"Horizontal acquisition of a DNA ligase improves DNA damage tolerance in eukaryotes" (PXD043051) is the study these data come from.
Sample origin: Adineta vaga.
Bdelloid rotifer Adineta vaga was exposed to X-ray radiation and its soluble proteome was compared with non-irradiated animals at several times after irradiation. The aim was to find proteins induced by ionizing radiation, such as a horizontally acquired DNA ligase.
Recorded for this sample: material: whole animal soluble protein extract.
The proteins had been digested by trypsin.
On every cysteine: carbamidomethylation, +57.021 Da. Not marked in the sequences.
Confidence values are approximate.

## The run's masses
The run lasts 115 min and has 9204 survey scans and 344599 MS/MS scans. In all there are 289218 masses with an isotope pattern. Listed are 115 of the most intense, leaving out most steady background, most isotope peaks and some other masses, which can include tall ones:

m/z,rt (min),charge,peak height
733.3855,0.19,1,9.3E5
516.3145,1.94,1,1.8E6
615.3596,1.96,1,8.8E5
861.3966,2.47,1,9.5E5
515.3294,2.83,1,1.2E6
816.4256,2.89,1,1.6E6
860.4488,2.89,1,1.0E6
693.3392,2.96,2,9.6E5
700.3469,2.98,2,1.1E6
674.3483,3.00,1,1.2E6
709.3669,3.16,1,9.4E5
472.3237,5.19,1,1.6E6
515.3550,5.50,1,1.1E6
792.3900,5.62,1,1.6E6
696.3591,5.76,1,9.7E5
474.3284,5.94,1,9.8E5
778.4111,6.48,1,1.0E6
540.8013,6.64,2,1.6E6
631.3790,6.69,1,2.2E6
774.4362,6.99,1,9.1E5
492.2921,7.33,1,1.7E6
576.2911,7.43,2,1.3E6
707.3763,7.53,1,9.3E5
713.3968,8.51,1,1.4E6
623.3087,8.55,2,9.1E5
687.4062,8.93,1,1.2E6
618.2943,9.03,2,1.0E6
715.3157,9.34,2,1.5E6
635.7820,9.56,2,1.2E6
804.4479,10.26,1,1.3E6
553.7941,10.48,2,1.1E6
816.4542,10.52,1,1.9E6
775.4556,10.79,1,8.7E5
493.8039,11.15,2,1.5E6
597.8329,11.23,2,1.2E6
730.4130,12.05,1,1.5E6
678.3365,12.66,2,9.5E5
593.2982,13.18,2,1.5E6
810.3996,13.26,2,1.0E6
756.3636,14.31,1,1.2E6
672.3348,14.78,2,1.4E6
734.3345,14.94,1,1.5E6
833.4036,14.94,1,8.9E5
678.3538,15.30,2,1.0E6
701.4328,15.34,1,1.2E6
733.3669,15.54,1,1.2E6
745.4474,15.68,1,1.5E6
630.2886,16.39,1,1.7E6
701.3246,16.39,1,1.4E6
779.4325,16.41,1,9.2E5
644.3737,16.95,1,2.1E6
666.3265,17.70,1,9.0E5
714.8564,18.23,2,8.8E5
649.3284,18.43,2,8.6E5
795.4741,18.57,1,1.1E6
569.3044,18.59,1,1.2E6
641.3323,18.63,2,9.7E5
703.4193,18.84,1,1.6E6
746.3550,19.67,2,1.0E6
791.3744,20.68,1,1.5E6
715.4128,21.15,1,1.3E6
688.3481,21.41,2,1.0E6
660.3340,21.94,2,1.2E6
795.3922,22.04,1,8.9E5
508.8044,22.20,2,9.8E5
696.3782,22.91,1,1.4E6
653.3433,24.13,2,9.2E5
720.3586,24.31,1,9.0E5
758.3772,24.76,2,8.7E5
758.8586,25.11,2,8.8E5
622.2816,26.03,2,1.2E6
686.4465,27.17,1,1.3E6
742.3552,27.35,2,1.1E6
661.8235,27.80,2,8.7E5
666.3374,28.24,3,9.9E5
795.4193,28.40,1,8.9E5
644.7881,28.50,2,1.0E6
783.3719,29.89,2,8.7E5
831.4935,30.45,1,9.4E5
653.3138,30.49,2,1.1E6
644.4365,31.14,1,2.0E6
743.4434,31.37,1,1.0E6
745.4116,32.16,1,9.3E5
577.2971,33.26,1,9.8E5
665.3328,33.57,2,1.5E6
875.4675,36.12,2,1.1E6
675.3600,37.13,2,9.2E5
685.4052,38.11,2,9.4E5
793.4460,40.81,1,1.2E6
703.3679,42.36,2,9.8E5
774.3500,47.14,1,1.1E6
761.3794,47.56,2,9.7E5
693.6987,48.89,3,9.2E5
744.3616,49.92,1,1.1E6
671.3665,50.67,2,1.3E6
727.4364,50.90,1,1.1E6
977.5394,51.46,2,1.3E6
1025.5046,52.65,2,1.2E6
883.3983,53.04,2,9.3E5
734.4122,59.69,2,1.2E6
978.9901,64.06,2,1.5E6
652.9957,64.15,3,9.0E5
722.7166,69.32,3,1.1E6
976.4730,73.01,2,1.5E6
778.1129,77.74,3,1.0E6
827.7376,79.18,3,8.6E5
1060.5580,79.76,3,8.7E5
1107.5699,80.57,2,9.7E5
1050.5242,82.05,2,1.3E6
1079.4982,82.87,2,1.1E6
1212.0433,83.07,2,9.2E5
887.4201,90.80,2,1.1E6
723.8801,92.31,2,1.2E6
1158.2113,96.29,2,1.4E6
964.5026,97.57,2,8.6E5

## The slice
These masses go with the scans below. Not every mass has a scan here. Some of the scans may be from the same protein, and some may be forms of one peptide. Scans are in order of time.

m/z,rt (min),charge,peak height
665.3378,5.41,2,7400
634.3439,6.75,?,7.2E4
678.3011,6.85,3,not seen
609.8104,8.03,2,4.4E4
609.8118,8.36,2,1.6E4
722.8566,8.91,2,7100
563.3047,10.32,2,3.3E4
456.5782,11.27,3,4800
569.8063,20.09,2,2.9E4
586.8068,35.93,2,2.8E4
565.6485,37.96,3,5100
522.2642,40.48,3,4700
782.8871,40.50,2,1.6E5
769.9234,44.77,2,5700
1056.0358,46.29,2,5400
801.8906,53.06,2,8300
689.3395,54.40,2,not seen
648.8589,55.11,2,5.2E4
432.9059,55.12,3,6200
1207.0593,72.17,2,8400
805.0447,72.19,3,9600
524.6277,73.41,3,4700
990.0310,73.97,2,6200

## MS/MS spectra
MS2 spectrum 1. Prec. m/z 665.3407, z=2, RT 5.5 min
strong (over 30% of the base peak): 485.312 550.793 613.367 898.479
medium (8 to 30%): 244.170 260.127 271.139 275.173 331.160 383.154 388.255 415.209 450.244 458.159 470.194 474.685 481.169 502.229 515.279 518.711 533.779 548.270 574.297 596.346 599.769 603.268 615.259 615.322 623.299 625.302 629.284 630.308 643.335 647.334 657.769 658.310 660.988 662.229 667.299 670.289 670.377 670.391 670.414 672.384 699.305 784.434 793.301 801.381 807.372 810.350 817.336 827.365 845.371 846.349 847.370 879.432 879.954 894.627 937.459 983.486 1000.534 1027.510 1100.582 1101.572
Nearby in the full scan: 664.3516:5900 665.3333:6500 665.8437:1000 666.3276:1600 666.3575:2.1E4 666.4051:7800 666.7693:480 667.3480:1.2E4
Suggested sequence: TGATTNNGQPLQK - 0.99
Peak assignments:
275.173 → y2
388.255 → y3
485.312 → y4
613.367 → y5
670.391 → y6
784.434 → y7
898.479 → y8
1100.582 → y10
550.793 → y10++
331.160 → b4
845.371 → b9
596.346 → y5-NH3
699.305 → b8-H2O
827.365 → b9-H2O

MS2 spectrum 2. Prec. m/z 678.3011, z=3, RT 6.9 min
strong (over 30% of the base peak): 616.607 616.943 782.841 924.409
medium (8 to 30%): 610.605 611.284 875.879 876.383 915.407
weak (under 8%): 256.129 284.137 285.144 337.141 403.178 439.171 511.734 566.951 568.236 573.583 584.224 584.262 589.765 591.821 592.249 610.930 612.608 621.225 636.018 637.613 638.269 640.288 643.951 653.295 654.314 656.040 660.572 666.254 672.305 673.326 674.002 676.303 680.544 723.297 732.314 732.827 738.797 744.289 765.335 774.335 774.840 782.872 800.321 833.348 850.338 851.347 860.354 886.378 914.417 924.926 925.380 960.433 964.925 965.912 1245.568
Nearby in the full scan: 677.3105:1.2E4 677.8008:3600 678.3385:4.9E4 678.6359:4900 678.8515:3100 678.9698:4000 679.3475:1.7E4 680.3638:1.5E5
Suggested sequence: NAPWTNGNEHENEHQQK - 0.90
Peak assignments:
589.765 → y9++
732.314 → y12++
782.841 → y13++
875.879 → y14++
924.409 → y15++
616.607 → y15+++
640.288 → y16+++
638.269 → y10-NH3++
774.335 → y13-NH3++
915.407 → y15-H2O++
738.797 → b13-NH3++
672.305 → parent-H2O+++
616.943 → y15+++ M+1
774.840 → y13-NH3++ M+1
876.383 → y14++ M+1

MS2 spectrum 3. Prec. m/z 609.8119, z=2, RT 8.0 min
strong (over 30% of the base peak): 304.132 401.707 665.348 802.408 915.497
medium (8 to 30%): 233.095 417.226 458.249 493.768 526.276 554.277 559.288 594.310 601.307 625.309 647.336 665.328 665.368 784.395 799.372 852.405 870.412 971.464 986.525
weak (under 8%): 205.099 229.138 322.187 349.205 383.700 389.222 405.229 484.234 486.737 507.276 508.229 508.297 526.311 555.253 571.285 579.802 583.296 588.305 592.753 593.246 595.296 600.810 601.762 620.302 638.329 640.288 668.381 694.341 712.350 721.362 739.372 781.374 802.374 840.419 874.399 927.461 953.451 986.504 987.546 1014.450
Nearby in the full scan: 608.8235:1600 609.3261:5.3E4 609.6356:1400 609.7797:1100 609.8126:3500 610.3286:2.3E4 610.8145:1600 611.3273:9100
Suggested sequence: TMAIHASSATTK - 0.99
Peak assignments:
349.205 → y3
507.276 → y5
594.310 → y6
665.348 → y7
802.408 → y8
401.707 → y8++
915.497 → y9
458.249 → y9++
986.525 → y10
493.768 → y10++
559.288 → y11++
233.095 → b2
304.132 → b3
554.277 → b5
625.309 → b6
712.350 → b7
799.372 → b8
870.412 → b9
971.464 → b10
647.336 → y7-H2O
784.395 → y8-H2O
694.341 → b7-H2O
781.374 → b8-H2O
852.405 → b9-H2O
953.451 → b10-H2O
205.099 → a2
600.810 → parent-H2O++
601.307 → parent-NH3++
322.187 → internal AIH

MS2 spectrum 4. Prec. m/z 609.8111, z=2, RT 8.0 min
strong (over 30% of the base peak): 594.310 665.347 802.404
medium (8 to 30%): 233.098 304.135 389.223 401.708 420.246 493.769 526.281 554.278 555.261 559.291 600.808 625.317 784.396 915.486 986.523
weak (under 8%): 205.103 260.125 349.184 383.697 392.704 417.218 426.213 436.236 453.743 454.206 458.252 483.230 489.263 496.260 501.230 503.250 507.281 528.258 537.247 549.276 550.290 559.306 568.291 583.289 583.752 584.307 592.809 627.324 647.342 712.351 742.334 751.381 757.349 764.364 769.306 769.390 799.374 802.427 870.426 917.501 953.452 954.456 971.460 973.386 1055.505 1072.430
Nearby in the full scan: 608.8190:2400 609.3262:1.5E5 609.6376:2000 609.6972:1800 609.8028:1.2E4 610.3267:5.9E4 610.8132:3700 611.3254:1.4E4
The same precursor as scan 3 and at about the same time. The peaks in common include that scan's y7, y8, y8++, y9, y9++, y10, y10++ and y11++.
Suggested sequence: TMAIHASSATTK - 0.99
Peak assignments:
420.246 → y4
507.281 → y5
594.310 → y6
665.347 → y7
802.404 → y8
401.708 → y8++
915.486 → y9
458.252 → y9++
986.523 → y10
493.769 → y10++
559.291 → y11++
233.098 → b2
304.135 → b3
417.218 → b4
554.278 → b5
625.317 → b6
712.351 → b7
799.374 → b8
870.426 → b9
971.460 → b10
489.263 → y5-H2O
647.342 → y7-H2O
784.396 → y8-H2O
392.704 → y8-H2O++
550.290 → y11-H2O++
953.452 → b10-H2O
205.103 → a2
389.223 → a4
526.281 → a5
600.808 → parent-H2O++
260.125 → internal SAT

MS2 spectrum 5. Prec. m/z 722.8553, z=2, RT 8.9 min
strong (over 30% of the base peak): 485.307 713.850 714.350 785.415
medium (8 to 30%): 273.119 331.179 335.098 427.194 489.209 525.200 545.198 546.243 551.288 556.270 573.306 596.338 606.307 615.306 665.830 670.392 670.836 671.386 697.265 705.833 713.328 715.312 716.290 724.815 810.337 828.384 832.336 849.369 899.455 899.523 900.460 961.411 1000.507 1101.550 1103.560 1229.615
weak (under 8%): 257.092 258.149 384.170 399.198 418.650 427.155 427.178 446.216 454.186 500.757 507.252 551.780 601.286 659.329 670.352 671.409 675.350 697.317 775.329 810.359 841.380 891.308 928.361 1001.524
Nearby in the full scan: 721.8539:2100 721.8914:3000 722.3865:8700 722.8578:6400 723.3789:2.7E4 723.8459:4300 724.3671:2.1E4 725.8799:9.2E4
Against scan 1, this peptide measures about 115.03 Da heavier. Shared peaks include scan 1's y4 and y6. Shifted by that mass: scan 1's y7 to 899.455 (y8 here).
Suggested sequence: NTGATTNN[Deamidated]GQPLQK - 0.98
Peak assignments:
485.307 → y4
670.392 → y6
785.415 → y7
899.455 → y8
1000.507 → y9
500.757 → y9++
1101.550 → y10
551.288 → y10++
1229.615 → y12
615.306 → y12++
665.830 → y13++
273.119 → b3
546.243 → b6
775.329 → b8
832.336 → b9
258.149 → y2-NH3
596.338 → y5-NH3
606.307 → y12-H2O++
427.194 → b5-H2O
713.850 → parent-H2O++
714.350 → parent-NH3++
900.460 → y8 M+1

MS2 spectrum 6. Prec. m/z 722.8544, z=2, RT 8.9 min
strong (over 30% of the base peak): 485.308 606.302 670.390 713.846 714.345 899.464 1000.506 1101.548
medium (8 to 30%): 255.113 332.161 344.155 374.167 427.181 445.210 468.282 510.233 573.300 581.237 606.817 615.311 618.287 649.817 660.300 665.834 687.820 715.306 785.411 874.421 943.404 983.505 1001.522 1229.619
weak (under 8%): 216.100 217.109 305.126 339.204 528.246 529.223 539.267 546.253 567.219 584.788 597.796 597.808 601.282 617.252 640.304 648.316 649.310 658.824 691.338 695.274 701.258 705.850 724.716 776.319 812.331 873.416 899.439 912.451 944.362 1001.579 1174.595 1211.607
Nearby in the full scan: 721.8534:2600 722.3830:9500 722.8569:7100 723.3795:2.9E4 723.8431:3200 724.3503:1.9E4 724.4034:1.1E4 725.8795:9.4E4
The same precursor as scan 5 and at about the same time. Recurring here: scan 5's y6, y7, y8, y9, y10, y12, y12++ and y13++.
Suggested sequence: NTGATTNN[Deamidated]GQPLQK - 0.99
Peak assignments:
485.308 → y4
670.390 → y6
785.411 → y7
899.464 → y8
1000.506 → y9
1101.548 → y10
1229.619 → y12
615.311 → y12++
665.834 → y13++
216.100 → b2
344.155 → b4
445.210 → b5
546.253 → b6
660.300 → b7
468.282 → y4-NH3
1211.607 → y12-H2O
606.302 → y12-H2O++
255.113 → b3-H2O
528.246 → b6-H2O
529.223 → b6-NH3
713.846 → parent-H2O++
714.345 → parent-NH3++
339.204 → internal QPL

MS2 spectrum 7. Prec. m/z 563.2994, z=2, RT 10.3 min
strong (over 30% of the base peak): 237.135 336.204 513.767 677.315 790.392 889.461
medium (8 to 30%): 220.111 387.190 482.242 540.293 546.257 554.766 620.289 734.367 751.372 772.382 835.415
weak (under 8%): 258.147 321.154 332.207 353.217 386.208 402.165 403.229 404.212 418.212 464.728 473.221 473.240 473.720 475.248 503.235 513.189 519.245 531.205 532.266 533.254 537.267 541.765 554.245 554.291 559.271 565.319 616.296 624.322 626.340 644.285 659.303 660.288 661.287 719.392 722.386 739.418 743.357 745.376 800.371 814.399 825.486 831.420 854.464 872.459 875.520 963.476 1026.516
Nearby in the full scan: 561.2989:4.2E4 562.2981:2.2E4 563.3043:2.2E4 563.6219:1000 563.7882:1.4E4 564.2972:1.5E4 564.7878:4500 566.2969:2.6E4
Suggested sequence: VHVIGTN[Deamidated]QEK - 0.99
Peak assignments:
404.212 → y3
519.245 → y4
620.289 → y5
677.315 → y6
790.392 → y7
889.461 → y8
1026.516 → y9
513.767 → y9++
237.135 → b2
336.204 → b3
722.386 → b7
258.147 → y2-H2O
386.208 → y3-H2O
387.190 → y3-NH3
659.303 → y6-H2O
660.288 → y6-NH3
772.382 → y7-H2O
554.291 → parent-H2O++
402.165 → internal GTN[Deamidated]Q

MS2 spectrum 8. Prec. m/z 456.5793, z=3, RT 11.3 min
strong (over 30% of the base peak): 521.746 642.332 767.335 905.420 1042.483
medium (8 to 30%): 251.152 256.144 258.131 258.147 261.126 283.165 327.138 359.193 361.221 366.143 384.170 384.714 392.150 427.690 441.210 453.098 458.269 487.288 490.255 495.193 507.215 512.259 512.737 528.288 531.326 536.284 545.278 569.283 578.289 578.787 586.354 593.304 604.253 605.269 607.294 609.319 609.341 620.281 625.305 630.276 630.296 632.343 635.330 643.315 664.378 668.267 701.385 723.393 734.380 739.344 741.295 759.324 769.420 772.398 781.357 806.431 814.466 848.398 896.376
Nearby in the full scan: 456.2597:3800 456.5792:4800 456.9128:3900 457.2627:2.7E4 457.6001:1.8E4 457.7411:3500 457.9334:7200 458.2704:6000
Suggested sequence: VILHGDKDDVEK - 0.90
Peak assignments:
490.255 → y4
605.269 → y5
848.398 → y7
905.420 → y8
1042.483 → y9
521.746 → y9++
578.289 → y10++
258.147 → y2-H2O
512.737 → y9-H2O++
569.283 → y10-H2O++

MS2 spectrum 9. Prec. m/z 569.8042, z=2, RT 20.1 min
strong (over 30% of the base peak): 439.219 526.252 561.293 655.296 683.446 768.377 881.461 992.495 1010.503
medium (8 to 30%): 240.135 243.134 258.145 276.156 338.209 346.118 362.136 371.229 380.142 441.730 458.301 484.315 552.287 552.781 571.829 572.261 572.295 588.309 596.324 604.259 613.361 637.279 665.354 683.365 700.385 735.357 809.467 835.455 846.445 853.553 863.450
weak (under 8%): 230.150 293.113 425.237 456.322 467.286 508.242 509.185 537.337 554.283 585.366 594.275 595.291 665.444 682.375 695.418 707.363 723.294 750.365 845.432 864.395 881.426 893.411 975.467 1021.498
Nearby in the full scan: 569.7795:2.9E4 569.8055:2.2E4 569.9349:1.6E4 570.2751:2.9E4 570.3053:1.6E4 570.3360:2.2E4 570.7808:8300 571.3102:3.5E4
Suggested sequence: KELLESYEK - 0.99
Peak assignments:
276.156 → y2
439.219 → y3
526.252 → y4
655.296 → y5
768.377 → y6
881.461 → y7
1010.503 → y8
258.145 → b2
371.229 → b3
484.315 → b4
613.361 → b5
700.385 → b6
863.450 → b7
992.495 → b8
508.242 → y4-H2O
637.279 → y5-H2O
750.365 → y6-H2O
240.135 → b2-H2O
467.286 → b4-NH3
596.324 → b5-NH3
682.375 → b6-H2O
683.365 → b6-NH3
845.432 → b7-H2O
975.467 → b8-NH3
230.150 → a2
456.322 → a4
585.366 → a5
835.455 → a7
561.293 → parent-NH3++
243.134 → internal EL
293.113 → internal YE
509.185 → internal ESYE

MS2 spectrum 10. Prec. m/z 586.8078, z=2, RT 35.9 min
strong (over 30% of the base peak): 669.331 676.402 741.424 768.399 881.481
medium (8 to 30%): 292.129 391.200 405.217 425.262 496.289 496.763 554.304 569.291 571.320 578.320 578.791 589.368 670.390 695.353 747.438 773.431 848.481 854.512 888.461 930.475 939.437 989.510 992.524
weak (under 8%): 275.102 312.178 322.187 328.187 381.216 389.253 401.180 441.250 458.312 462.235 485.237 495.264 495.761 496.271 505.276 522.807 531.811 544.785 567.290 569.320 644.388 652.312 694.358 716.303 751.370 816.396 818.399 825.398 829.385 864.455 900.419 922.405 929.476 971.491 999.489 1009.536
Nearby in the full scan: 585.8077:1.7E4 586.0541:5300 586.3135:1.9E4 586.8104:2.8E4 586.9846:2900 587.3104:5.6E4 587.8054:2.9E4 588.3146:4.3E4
Suggested sequence: no peptide assigned

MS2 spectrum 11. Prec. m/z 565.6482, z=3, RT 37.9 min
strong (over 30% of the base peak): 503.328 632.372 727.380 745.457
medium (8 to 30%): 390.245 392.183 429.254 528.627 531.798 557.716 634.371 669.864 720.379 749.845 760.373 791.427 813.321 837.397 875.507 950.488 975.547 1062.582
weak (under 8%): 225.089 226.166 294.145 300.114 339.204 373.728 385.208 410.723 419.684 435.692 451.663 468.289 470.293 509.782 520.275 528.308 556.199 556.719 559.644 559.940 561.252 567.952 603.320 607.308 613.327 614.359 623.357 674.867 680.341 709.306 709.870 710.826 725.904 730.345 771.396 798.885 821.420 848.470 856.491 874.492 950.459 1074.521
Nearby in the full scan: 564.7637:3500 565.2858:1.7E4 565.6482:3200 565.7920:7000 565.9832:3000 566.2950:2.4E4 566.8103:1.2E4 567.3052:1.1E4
Suggested sequence: IKDLYSTEIEISKR - 0.99
Peak assignments:
390.245 → y3
503.328 → y4
632.372 → y5
745.457 → y6
874.492 → y7
975.547 → y8
1062.582 → y9
531.798 → y9++
613.327 → y10++
669.864 → y11++
727.380 → y12++
791.427 → y13++
470.293 → b4
720.379 → b6
950.488 → b8
614.359 → y5-H2O
856.491 → y7-H2O
339.204 → b3-H2O
559.644 → parent-H2O+++
392.183 → internal DLY
520.275 → internal KDLY

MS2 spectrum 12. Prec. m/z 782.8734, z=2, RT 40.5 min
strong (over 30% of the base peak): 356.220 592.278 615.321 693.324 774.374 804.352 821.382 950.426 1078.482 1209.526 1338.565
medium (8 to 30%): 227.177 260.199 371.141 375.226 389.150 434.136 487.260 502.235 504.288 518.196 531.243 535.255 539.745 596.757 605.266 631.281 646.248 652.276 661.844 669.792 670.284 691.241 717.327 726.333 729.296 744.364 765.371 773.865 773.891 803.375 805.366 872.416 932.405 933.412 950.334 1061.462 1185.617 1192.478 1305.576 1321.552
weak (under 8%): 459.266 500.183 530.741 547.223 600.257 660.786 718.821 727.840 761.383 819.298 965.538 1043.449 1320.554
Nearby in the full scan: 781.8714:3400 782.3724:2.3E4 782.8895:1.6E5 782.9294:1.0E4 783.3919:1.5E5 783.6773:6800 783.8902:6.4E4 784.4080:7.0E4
Suggested sequence: LLEMQEQTGCDIK - 0.99
Peak assignments:
260.199 → y2
375.226 → y3
535.255 → y4
592.278 → y5
693.324 → y6
821.382 → y7
950.426 → y8
1078.482 → y9
539.745 → y9++
1209.526 → y10
605.266 → y10++
1338.565 → y11
669.792 → y11++
726.333 → y12++
227.177 → b2
356.220 → b3
487.260 → b4
615.321 → b5
744.364 → b6
872.416 → b7
803.375 → y7-H2O
804.352 → y7-NH3
932.405 → y8-H2O
933.412 → y8-NH3
1061.462 → y9-NH3
530.741 → y9-H2O++
1192.478 → y10-NH3
596.757 → y10-NH3++
1320.554 → y11-H2O
1321.552 → y11-NH3
660.786 → y11-H2O++
717.327 → y12-H2O++
459.266 → a4
773.865 → parent-H2O++
371.141 → internal EMQ-H2O
389.150 → internal EMQ
434.136 → internal TGCD
502.235 → internal LEMQ
518.196 → internal EMQE
531.243 → y9-H2O++ M+1

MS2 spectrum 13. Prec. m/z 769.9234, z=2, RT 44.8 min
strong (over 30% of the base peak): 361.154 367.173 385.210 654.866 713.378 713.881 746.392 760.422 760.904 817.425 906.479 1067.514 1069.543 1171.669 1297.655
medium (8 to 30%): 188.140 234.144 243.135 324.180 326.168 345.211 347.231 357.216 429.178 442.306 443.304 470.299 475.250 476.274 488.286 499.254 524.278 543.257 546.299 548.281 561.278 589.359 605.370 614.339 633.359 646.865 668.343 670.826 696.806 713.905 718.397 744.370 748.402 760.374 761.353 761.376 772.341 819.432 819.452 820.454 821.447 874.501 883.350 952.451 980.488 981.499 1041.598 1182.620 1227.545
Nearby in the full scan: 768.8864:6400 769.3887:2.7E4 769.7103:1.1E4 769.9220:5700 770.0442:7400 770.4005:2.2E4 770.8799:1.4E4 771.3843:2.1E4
Relative to scan 11, this peptide measures about 156.09 Da lighter. Shared peaks include scan 11's b4. Moved by the same mass: scan 11's y4 to 347.231 (y3 here), y5 to 476.274 (y4 here), y6 to 589.359 (y5 here), y7 to 718.397 (y6 here), y8 to 819.452 (y7 here).
Suggested sequence: IKDLYSTEIEISK - 0.99
Peak assignments:
234.144 → y2
347.231 → y3
476.274 → y4
589.359 → y5
718.397 → y6
819.452 → y7
906.479 → y8
1069.543 → y9
1182.620 → y10
1297.655 → y11
713.378 → y12++
357.216 → b3
470.299 → b4
633.359 → b5
821.447 → b7
442.306 → a4
605.370 → a5
760.904 → parent-H2O++
820.454 → y7 M+1
Probably co-isolated: TVLCSYAMQAATPK, charge 2, m/z 770.88; its peaks: y3 345.211, y7 746.392, y8 817.425, y9 980.488, y11 1227.545

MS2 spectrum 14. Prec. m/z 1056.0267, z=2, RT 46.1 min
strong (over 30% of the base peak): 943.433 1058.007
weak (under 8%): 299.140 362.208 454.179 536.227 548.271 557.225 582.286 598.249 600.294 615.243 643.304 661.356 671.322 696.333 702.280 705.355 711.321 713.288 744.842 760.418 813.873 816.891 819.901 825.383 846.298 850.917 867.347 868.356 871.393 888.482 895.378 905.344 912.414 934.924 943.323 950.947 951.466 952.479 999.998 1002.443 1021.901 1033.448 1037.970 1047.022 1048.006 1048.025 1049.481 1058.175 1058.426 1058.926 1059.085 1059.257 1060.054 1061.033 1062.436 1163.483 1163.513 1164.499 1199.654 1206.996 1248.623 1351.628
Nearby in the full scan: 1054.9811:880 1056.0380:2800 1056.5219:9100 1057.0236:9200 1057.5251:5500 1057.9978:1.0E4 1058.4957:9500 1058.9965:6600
Suggested sequence: none found

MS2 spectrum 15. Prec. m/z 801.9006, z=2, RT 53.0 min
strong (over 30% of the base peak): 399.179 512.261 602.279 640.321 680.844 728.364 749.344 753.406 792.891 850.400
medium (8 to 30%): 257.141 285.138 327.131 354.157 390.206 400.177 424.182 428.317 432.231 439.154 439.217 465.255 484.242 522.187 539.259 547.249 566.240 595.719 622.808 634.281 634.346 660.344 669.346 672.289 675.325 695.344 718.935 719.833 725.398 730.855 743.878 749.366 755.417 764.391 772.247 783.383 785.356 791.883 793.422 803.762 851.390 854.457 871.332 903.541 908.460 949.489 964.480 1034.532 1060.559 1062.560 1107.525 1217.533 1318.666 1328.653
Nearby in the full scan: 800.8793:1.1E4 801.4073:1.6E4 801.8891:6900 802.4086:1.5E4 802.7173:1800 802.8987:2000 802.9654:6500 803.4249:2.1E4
Suggested sequence: FHNIQITFPDAN[Deamidated]GK - 0.75 / other - 0.25
Peak assignments:
602.279 → y6
749.344 → y7
850.400 → y8
1318.666 → y12
728.364 → y13++
285.138 → b2
399.179 → b3
512.261 → b4
640.321 → b5
753.406 → b6
854.457 → b7
719.833 → b13-H2O++
257.141 → a2
792.891 → parent-H2O++

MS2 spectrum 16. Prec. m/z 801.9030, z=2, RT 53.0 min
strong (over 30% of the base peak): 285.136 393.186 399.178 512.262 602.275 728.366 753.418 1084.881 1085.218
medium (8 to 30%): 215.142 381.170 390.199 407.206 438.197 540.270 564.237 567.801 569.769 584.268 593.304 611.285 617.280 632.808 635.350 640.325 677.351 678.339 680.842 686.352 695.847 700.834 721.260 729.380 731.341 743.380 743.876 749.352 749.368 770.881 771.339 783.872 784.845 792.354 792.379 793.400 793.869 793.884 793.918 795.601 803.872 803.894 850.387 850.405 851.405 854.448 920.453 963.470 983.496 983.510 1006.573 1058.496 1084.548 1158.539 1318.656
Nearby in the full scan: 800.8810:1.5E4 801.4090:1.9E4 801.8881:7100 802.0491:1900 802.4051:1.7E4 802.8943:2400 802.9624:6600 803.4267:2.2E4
Suggested sequence: FHNIQITFPDAN[Deamidated]GK - 0.75 / other - 0.25
Peak assignments:
390.199 → y4
602.275 → y6
749.352 → y7
850.387 → y8
963.470 → y9
1318.656 → y12
728.366 → y13++
285.136 → b2
399.178 → b3
512.262 → b4
640.325 → b5
753.418 → b6
854.448 → b7
584.268 → y6-H2O
731.341 → y7-H2O
381.170 → b3-H2O
983.510 → b8-H2O
793.400 → parent-NH3++

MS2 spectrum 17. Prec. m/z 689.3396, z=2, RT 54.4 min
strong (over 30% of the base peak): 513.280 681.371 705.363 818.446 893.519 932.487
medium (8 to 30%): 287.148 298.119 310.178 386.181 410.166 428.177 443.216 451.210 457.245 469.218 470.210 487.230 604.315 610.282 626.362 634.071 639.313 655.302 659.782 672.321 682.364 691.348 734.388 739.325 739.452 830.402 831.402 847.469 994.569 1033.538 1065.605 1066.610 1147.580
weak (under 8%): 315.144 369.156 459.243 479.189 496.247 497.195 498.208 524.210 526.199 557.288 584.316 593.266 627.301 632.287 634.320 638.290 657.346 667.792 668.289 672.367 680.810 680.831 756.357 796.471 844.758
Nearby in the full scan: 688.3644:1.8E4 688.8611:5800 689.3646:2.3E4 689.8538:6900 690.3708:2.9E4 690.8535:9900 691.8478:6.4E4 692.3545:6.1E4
Suggested sequence: ETNTNITFFYK - 0.99
Peak assignments:
310.178 → y2
457.245 → y3
604.315 → y4
705.363 → y5
818.446 → y6
932.487 → y7
1033.538 → y8
1147.580 → y9
428.177 → b4-H2O
655.302 → b6-H2O
756.357 → b7-H2O
680.831 → parent-NH3++

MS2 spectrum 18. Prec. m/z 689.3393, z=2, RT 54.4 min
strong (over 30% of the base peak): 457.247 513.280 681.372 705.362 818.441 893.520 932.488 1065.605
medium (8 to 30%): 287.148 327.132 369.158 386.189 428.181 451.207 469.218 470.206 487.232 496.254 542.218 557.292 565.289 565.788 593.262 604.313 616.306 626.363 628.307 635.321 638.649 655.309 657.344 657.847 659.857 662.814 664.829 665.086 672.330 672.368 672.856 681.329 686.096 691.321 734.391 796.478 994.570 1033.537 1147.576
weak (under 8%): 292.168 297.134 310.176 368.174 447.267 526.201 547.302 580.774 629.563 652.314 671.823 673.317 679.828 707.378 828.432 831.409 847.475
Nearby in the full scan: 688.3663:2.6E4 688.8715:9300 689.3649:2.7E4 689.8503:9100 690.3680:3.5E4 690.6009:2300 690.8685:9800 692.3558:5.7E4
The same precursor as scan 17 and at about the same time. The peaks in common include that scan's y2, y3, y4, y5, y6, y7, y8 and y9.
Suggested sequence: ETNTNITFFYK - 0.99
Peak assignments:
310.176 → y2
457.247 → y3
604.313 → y4
705.362 → y5
818.441 → y6
932.488 → y7
1033.537 → y8
1147.576 → y9
673.317 → b6
292.168 → y2-H2O
565.289 → y9-H2O++
616.306 → y10-NH3++
327.132 → b3-H2O
428.181 → b4-H2O
542.218 → b5-H2O
655.309 → b6-H2O
565.788 → y9-H2O++ M+1

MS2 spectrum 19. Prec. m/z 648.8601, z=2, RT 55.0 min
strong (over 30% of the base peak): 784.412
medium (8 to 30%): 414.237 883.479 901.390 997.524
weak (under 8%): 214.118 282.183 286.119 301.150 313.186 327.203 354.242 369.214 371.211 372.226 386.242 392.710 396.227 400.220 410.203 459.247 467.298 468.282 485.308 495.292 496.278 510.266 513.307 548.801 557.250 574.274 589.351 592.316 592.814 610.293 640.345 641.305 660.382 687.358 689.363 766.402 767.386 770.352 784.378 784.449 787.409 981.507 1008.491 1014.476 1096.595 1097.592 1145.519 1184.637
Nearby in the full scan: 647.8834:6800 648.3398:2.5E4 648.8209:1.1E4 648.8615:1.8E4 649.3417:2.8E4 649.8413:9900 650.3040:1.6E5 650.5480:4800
Suggested sequence: LSVNVPLDFHR - 0.99
Peak assignments:
459.247 → y3
574.274 → y4
687.358 → y5
784.412 → y6
392.710 → y6++
883.479 → y7
997.524 → y8
1096.595 → y9
548.801 → y9++
592.316 → y10++
414.237 → b4
513.307 → b5
557.250 → y4-NH3
766.402 → y6-H2O
767.386 → y6-NH3
282.183 → b3-H2O
396.227 → b4-H2O
495.292 → b5-H2O
496.278 → b5-NH3
386.242 → a4
485.308 → a5
640.345 → parent-NH3++
214.118 → internal VN
301.150 → internal SVN
313.186 → internal VNV
400.220 → internal SVNV
592.814 → y10++ M+1
1097.592 → y9 M+1

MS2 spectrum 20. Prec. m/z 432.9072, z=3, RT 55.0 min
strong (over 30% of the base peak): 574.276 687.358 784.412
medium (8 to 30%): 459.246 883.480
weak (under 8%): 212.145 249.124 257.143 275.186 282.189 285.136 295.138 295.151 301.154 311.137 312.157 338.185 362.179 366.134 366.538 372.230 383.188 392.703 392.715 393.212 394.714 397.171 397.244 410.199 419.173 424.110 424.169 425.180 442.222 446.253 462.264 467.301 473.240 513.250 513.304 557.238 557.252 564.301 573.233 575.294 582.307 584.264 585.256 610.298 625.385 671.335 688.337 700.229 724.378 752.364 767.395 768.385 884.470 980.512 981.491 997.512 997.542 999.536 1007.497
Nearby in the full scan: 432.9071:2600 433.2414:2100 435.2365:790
Same neutral mass as scan 19, at another charge and at about the same time. The peaks in common include that scan's b5, y3, y4, y5, y6 and y7.
Suggested sequence: LSVNVPLDFHR - 0.99
Peak assignments:
459.246 → y3
574.276 → y4
687.358 → y5
784.412 → y6
883.480 → y7
513.304 → b5
295.151 → y2-NH3
442.222 → y3-NH3
557.252 → y4-NH3
285.136 → internal FH
473.240 → internal PLDF
513.250 → internal LDFH
610.298 → internal PLDFH

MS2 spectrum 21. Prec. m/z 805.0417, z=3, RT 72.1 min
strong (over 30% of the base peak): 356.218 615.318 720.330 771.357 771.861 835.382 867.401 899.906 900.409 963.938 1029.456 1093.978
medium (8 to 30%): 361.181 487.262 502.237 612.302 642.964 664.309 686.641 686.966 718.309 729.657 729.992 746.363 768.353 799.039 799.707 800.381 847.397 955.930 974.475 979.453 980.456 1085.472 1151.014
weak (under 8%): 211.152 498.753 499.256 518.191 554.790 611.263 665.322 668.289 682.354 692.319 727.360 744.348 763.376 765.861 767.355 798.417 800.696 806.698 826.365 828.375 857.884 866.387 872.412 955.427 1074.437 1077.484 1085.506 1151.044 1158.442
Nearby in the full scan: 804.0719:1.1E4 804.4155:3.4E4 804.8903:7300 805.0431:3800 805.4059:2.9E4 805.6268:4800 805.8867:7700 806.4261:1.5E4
Relative to scan 12, this peptide measures about 848.37 Da heavier. Recurring here: that scan's b3, b4, b5, b6 and b7. Moved by the same mass, divided by the ion's charge: that scan's y9++ to 963.938 (y16++ here), y10++ to 1029.456 (y17++ here), y11++ to 1093.978 (y18++ here).
Suggested sequence: LLEMQEQTGCDIKFPFDEGR - 0.99
Peak assignments:
361.181 → y3
720.330 → y6
867.401 → y7
554.790 → y9++
612.302 → y10++
692.319 → y11++
771.357 → y13++
835.382 → y14++
899.906 → y15++
963.938 → y16++
1029.456 → y17++
686.641 → y17+++
1093.978 → y18++
729.657 → y18+++
356.218 → b3
487.262 → b4
615.318 → b5
744.348 → b6
872.412 → b7
847.397 → b14++
826.365 → y14-H2O++
955.427 → y16-NH3++
1085.472 → y18-NH3++
799.039 → parent-H2O+++
518.191 → internal EMQE
771.861 → y13++ M+1
900.409 → y15++ M+1

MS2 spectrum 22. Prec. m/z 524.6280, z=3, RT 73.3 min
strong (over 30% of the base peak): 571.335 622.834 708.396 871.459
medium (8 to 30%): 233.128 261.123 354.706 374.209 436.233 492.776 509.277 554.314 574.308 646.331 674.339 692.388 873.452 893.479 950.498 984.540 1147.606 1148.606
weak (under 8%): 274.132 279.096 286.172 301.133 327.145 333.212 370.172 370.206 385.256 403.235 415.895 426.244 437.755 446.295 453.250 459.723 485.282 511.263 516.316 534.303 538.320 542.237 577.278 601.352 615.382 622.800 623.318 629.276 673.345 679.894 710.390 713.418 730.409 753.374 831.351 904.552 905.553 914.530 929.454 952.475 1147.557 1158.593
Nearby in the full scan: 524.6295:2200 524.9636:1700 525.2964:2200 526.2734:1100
Suggested sequence: LTIPYLYHPWVR[Methyl] - 0.65 / LNVPYLYHPWIR selected as M+1 - 0.20 / other - 0.15
Peak assignments under the best match:
571.335 → y4
286.172 → y4++
708.396 → y5
354.706 → y5++
871.459 → y6
436.233 → y6++
984.540 → y7
492.776 → y7++
1147.606 → y8
574.308 → y8++
622.834 → y9++
453.250 → y10+++
554.314 → y4-NH3
233.128 → internal PY-CO
261.123 → internal PY
374.209 → internal IPY
577.278 → internal YLYH
1148.606 → y8 M+1

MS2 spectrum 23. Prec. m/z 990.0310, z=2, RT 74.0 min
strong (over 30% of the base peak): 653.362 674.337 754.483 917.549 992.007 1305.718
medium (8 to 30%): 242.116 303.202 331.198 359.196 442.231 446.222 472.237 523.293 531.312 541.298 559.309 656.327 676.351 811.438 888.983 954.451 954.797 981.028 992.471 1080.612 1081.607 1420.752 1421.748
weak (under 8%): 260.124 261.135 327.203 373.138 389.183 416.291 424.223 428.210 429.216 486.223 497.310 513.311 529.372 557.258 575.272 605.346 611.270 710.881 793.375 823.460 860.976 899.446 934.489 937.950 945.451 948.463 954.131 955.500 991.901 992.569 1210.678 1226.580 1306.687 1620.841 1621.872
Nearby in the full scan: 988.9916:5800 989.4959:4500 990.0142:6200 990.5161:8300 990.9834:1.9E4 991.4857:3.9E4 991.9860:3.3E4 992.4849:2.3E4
Suggested sequence: TTGVSIDPQYYPQIIGVK - 0.99
Peak assignments:
303.202 → y3
416.291 → y4
529.372 → y5
754.483 → y7
917.549 → y8
1080.612 → y9
1305.718 → y11
653.362 → y11++
1420.752 → y12
710.881 → y12++
1620.841 → y14
888.983 → y16++
260.124 → b3
359.196 → b4
446.222 → b5
559.309 → b6
674.337 → b7
899.446 → b9
242.116 → b3-H2O
428.210 → b5-H2O
541.298 → b6-H2O
656.327 → b7-H2O
331.198 → a4
531.312 → a6
981.028 → parent-H2O++
389.183 → internal PQY
1081.607 → y9 M+1
1421.748 → y12 M+1

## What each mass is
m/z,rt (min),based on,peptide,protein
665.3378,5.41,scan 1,TGATTNNGQPLQK,K Homology domain-containing protein (A0A813PVJ5)
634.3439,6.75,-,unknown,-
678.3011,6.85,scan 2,NAPWTNGNEHENEHQQK,a variant or close relative of K Homology domain-containing protein (A0A813PVJ5)
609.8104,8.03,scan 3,TMAIHASSATTK,K Homology domain-containing protein (A0A813PVJ5)
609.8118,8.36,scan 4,TMAIHASSATTK,K Homology domain-containing protein (A0A813PVJ5)
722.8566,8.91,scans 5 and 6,NTGATTNN[Deamidated]GQPLQK,K Homology domain-containing protein (A0A813PVJ5)
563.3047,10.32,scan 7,VHVIGTN[Deamidated]QEK,a variant or close relative of K Homology domain-containing protein (A0A813PVJ5)
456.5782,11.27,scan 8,VILHGDKDDVEK,a variant or close relative of K Homology domain-containing protein (A0A813PVJ5)
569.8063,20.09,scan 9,KELLESYEK,a variant or close relative of K Homology domain-containing protein (A0A813PVJ5)
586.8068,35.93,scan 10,unknown,-
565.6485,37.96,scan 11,IKDLYSTEIEISKR,a variant or close relative of K Homology domain-containing protein (A0A813PVJ5)
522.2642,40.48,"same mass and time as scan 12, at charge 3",LLEMQEQTGCDIK,a variant or close relative of K Homology domain-containing protein (A0A813PVJ5)
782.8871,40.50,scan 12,LLEMQEQTGCDIK,a variant or close relative of K Homology domain-containing protein (A0A813PVJ5)
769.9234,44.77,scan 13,IKDLYSTEIEISK,a variant or close relative of K Homology domain-containing protein (A0A813PVJ5)
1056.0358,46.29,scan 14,unknown,-
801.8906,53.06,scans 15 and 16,FHNIQITFPDAN[Deamidated]GK (uncertain),"a variant or close relative of K Homology domain-containing protein (A0A813PVJ5), if the peptide is right"
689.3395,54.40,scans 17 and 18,ETNTNITFFYK,K Homology domain-containing protein (A0A813PVJ5)
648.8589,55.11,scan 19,LSVNVPLDFHR,K Homology domain-containing protein (A0A813PVJ5)
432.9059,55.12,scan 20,LSVNVPLDFHR,K Homology domain-containing protein (A0A813PVJ5)
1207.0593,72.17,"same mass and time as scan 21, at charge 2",LLEMQEQTGCDIKFPFDEGR,a variant or close relative of K Homology domain-containing protein (A0A813PVJ5)
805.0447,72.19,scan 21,LLEMQEQTGCDIKFPFDEGR,a variant or close relative of K Homology domain-containing protein (A0A813PVJ5)
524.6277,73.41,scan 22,LTIPYLYHPWVR[Methyl] (uncertain),"a variant or close relative of K Homology domain-containing protein (A0A813PVJ5), if the peptide is right"
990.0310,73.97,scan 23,TTGVSIDPQYYPQIIGVK,a variant or close relative of K Homology domain-containing protein (A0A813PVJ5)

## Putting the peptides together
- Scans 1, 2, 3, 4, 5, 6, 7, 8, 9, 11, 12, 13, 17, 18, 19, 20, 21 and 23: 14 peptides of K Homology domain-containing protein (EDS130_LOCUS2553, A0A813PVJ5, Adineta ricciae) or of its close relatives. Scans 15, 16 and 22 may belong here too.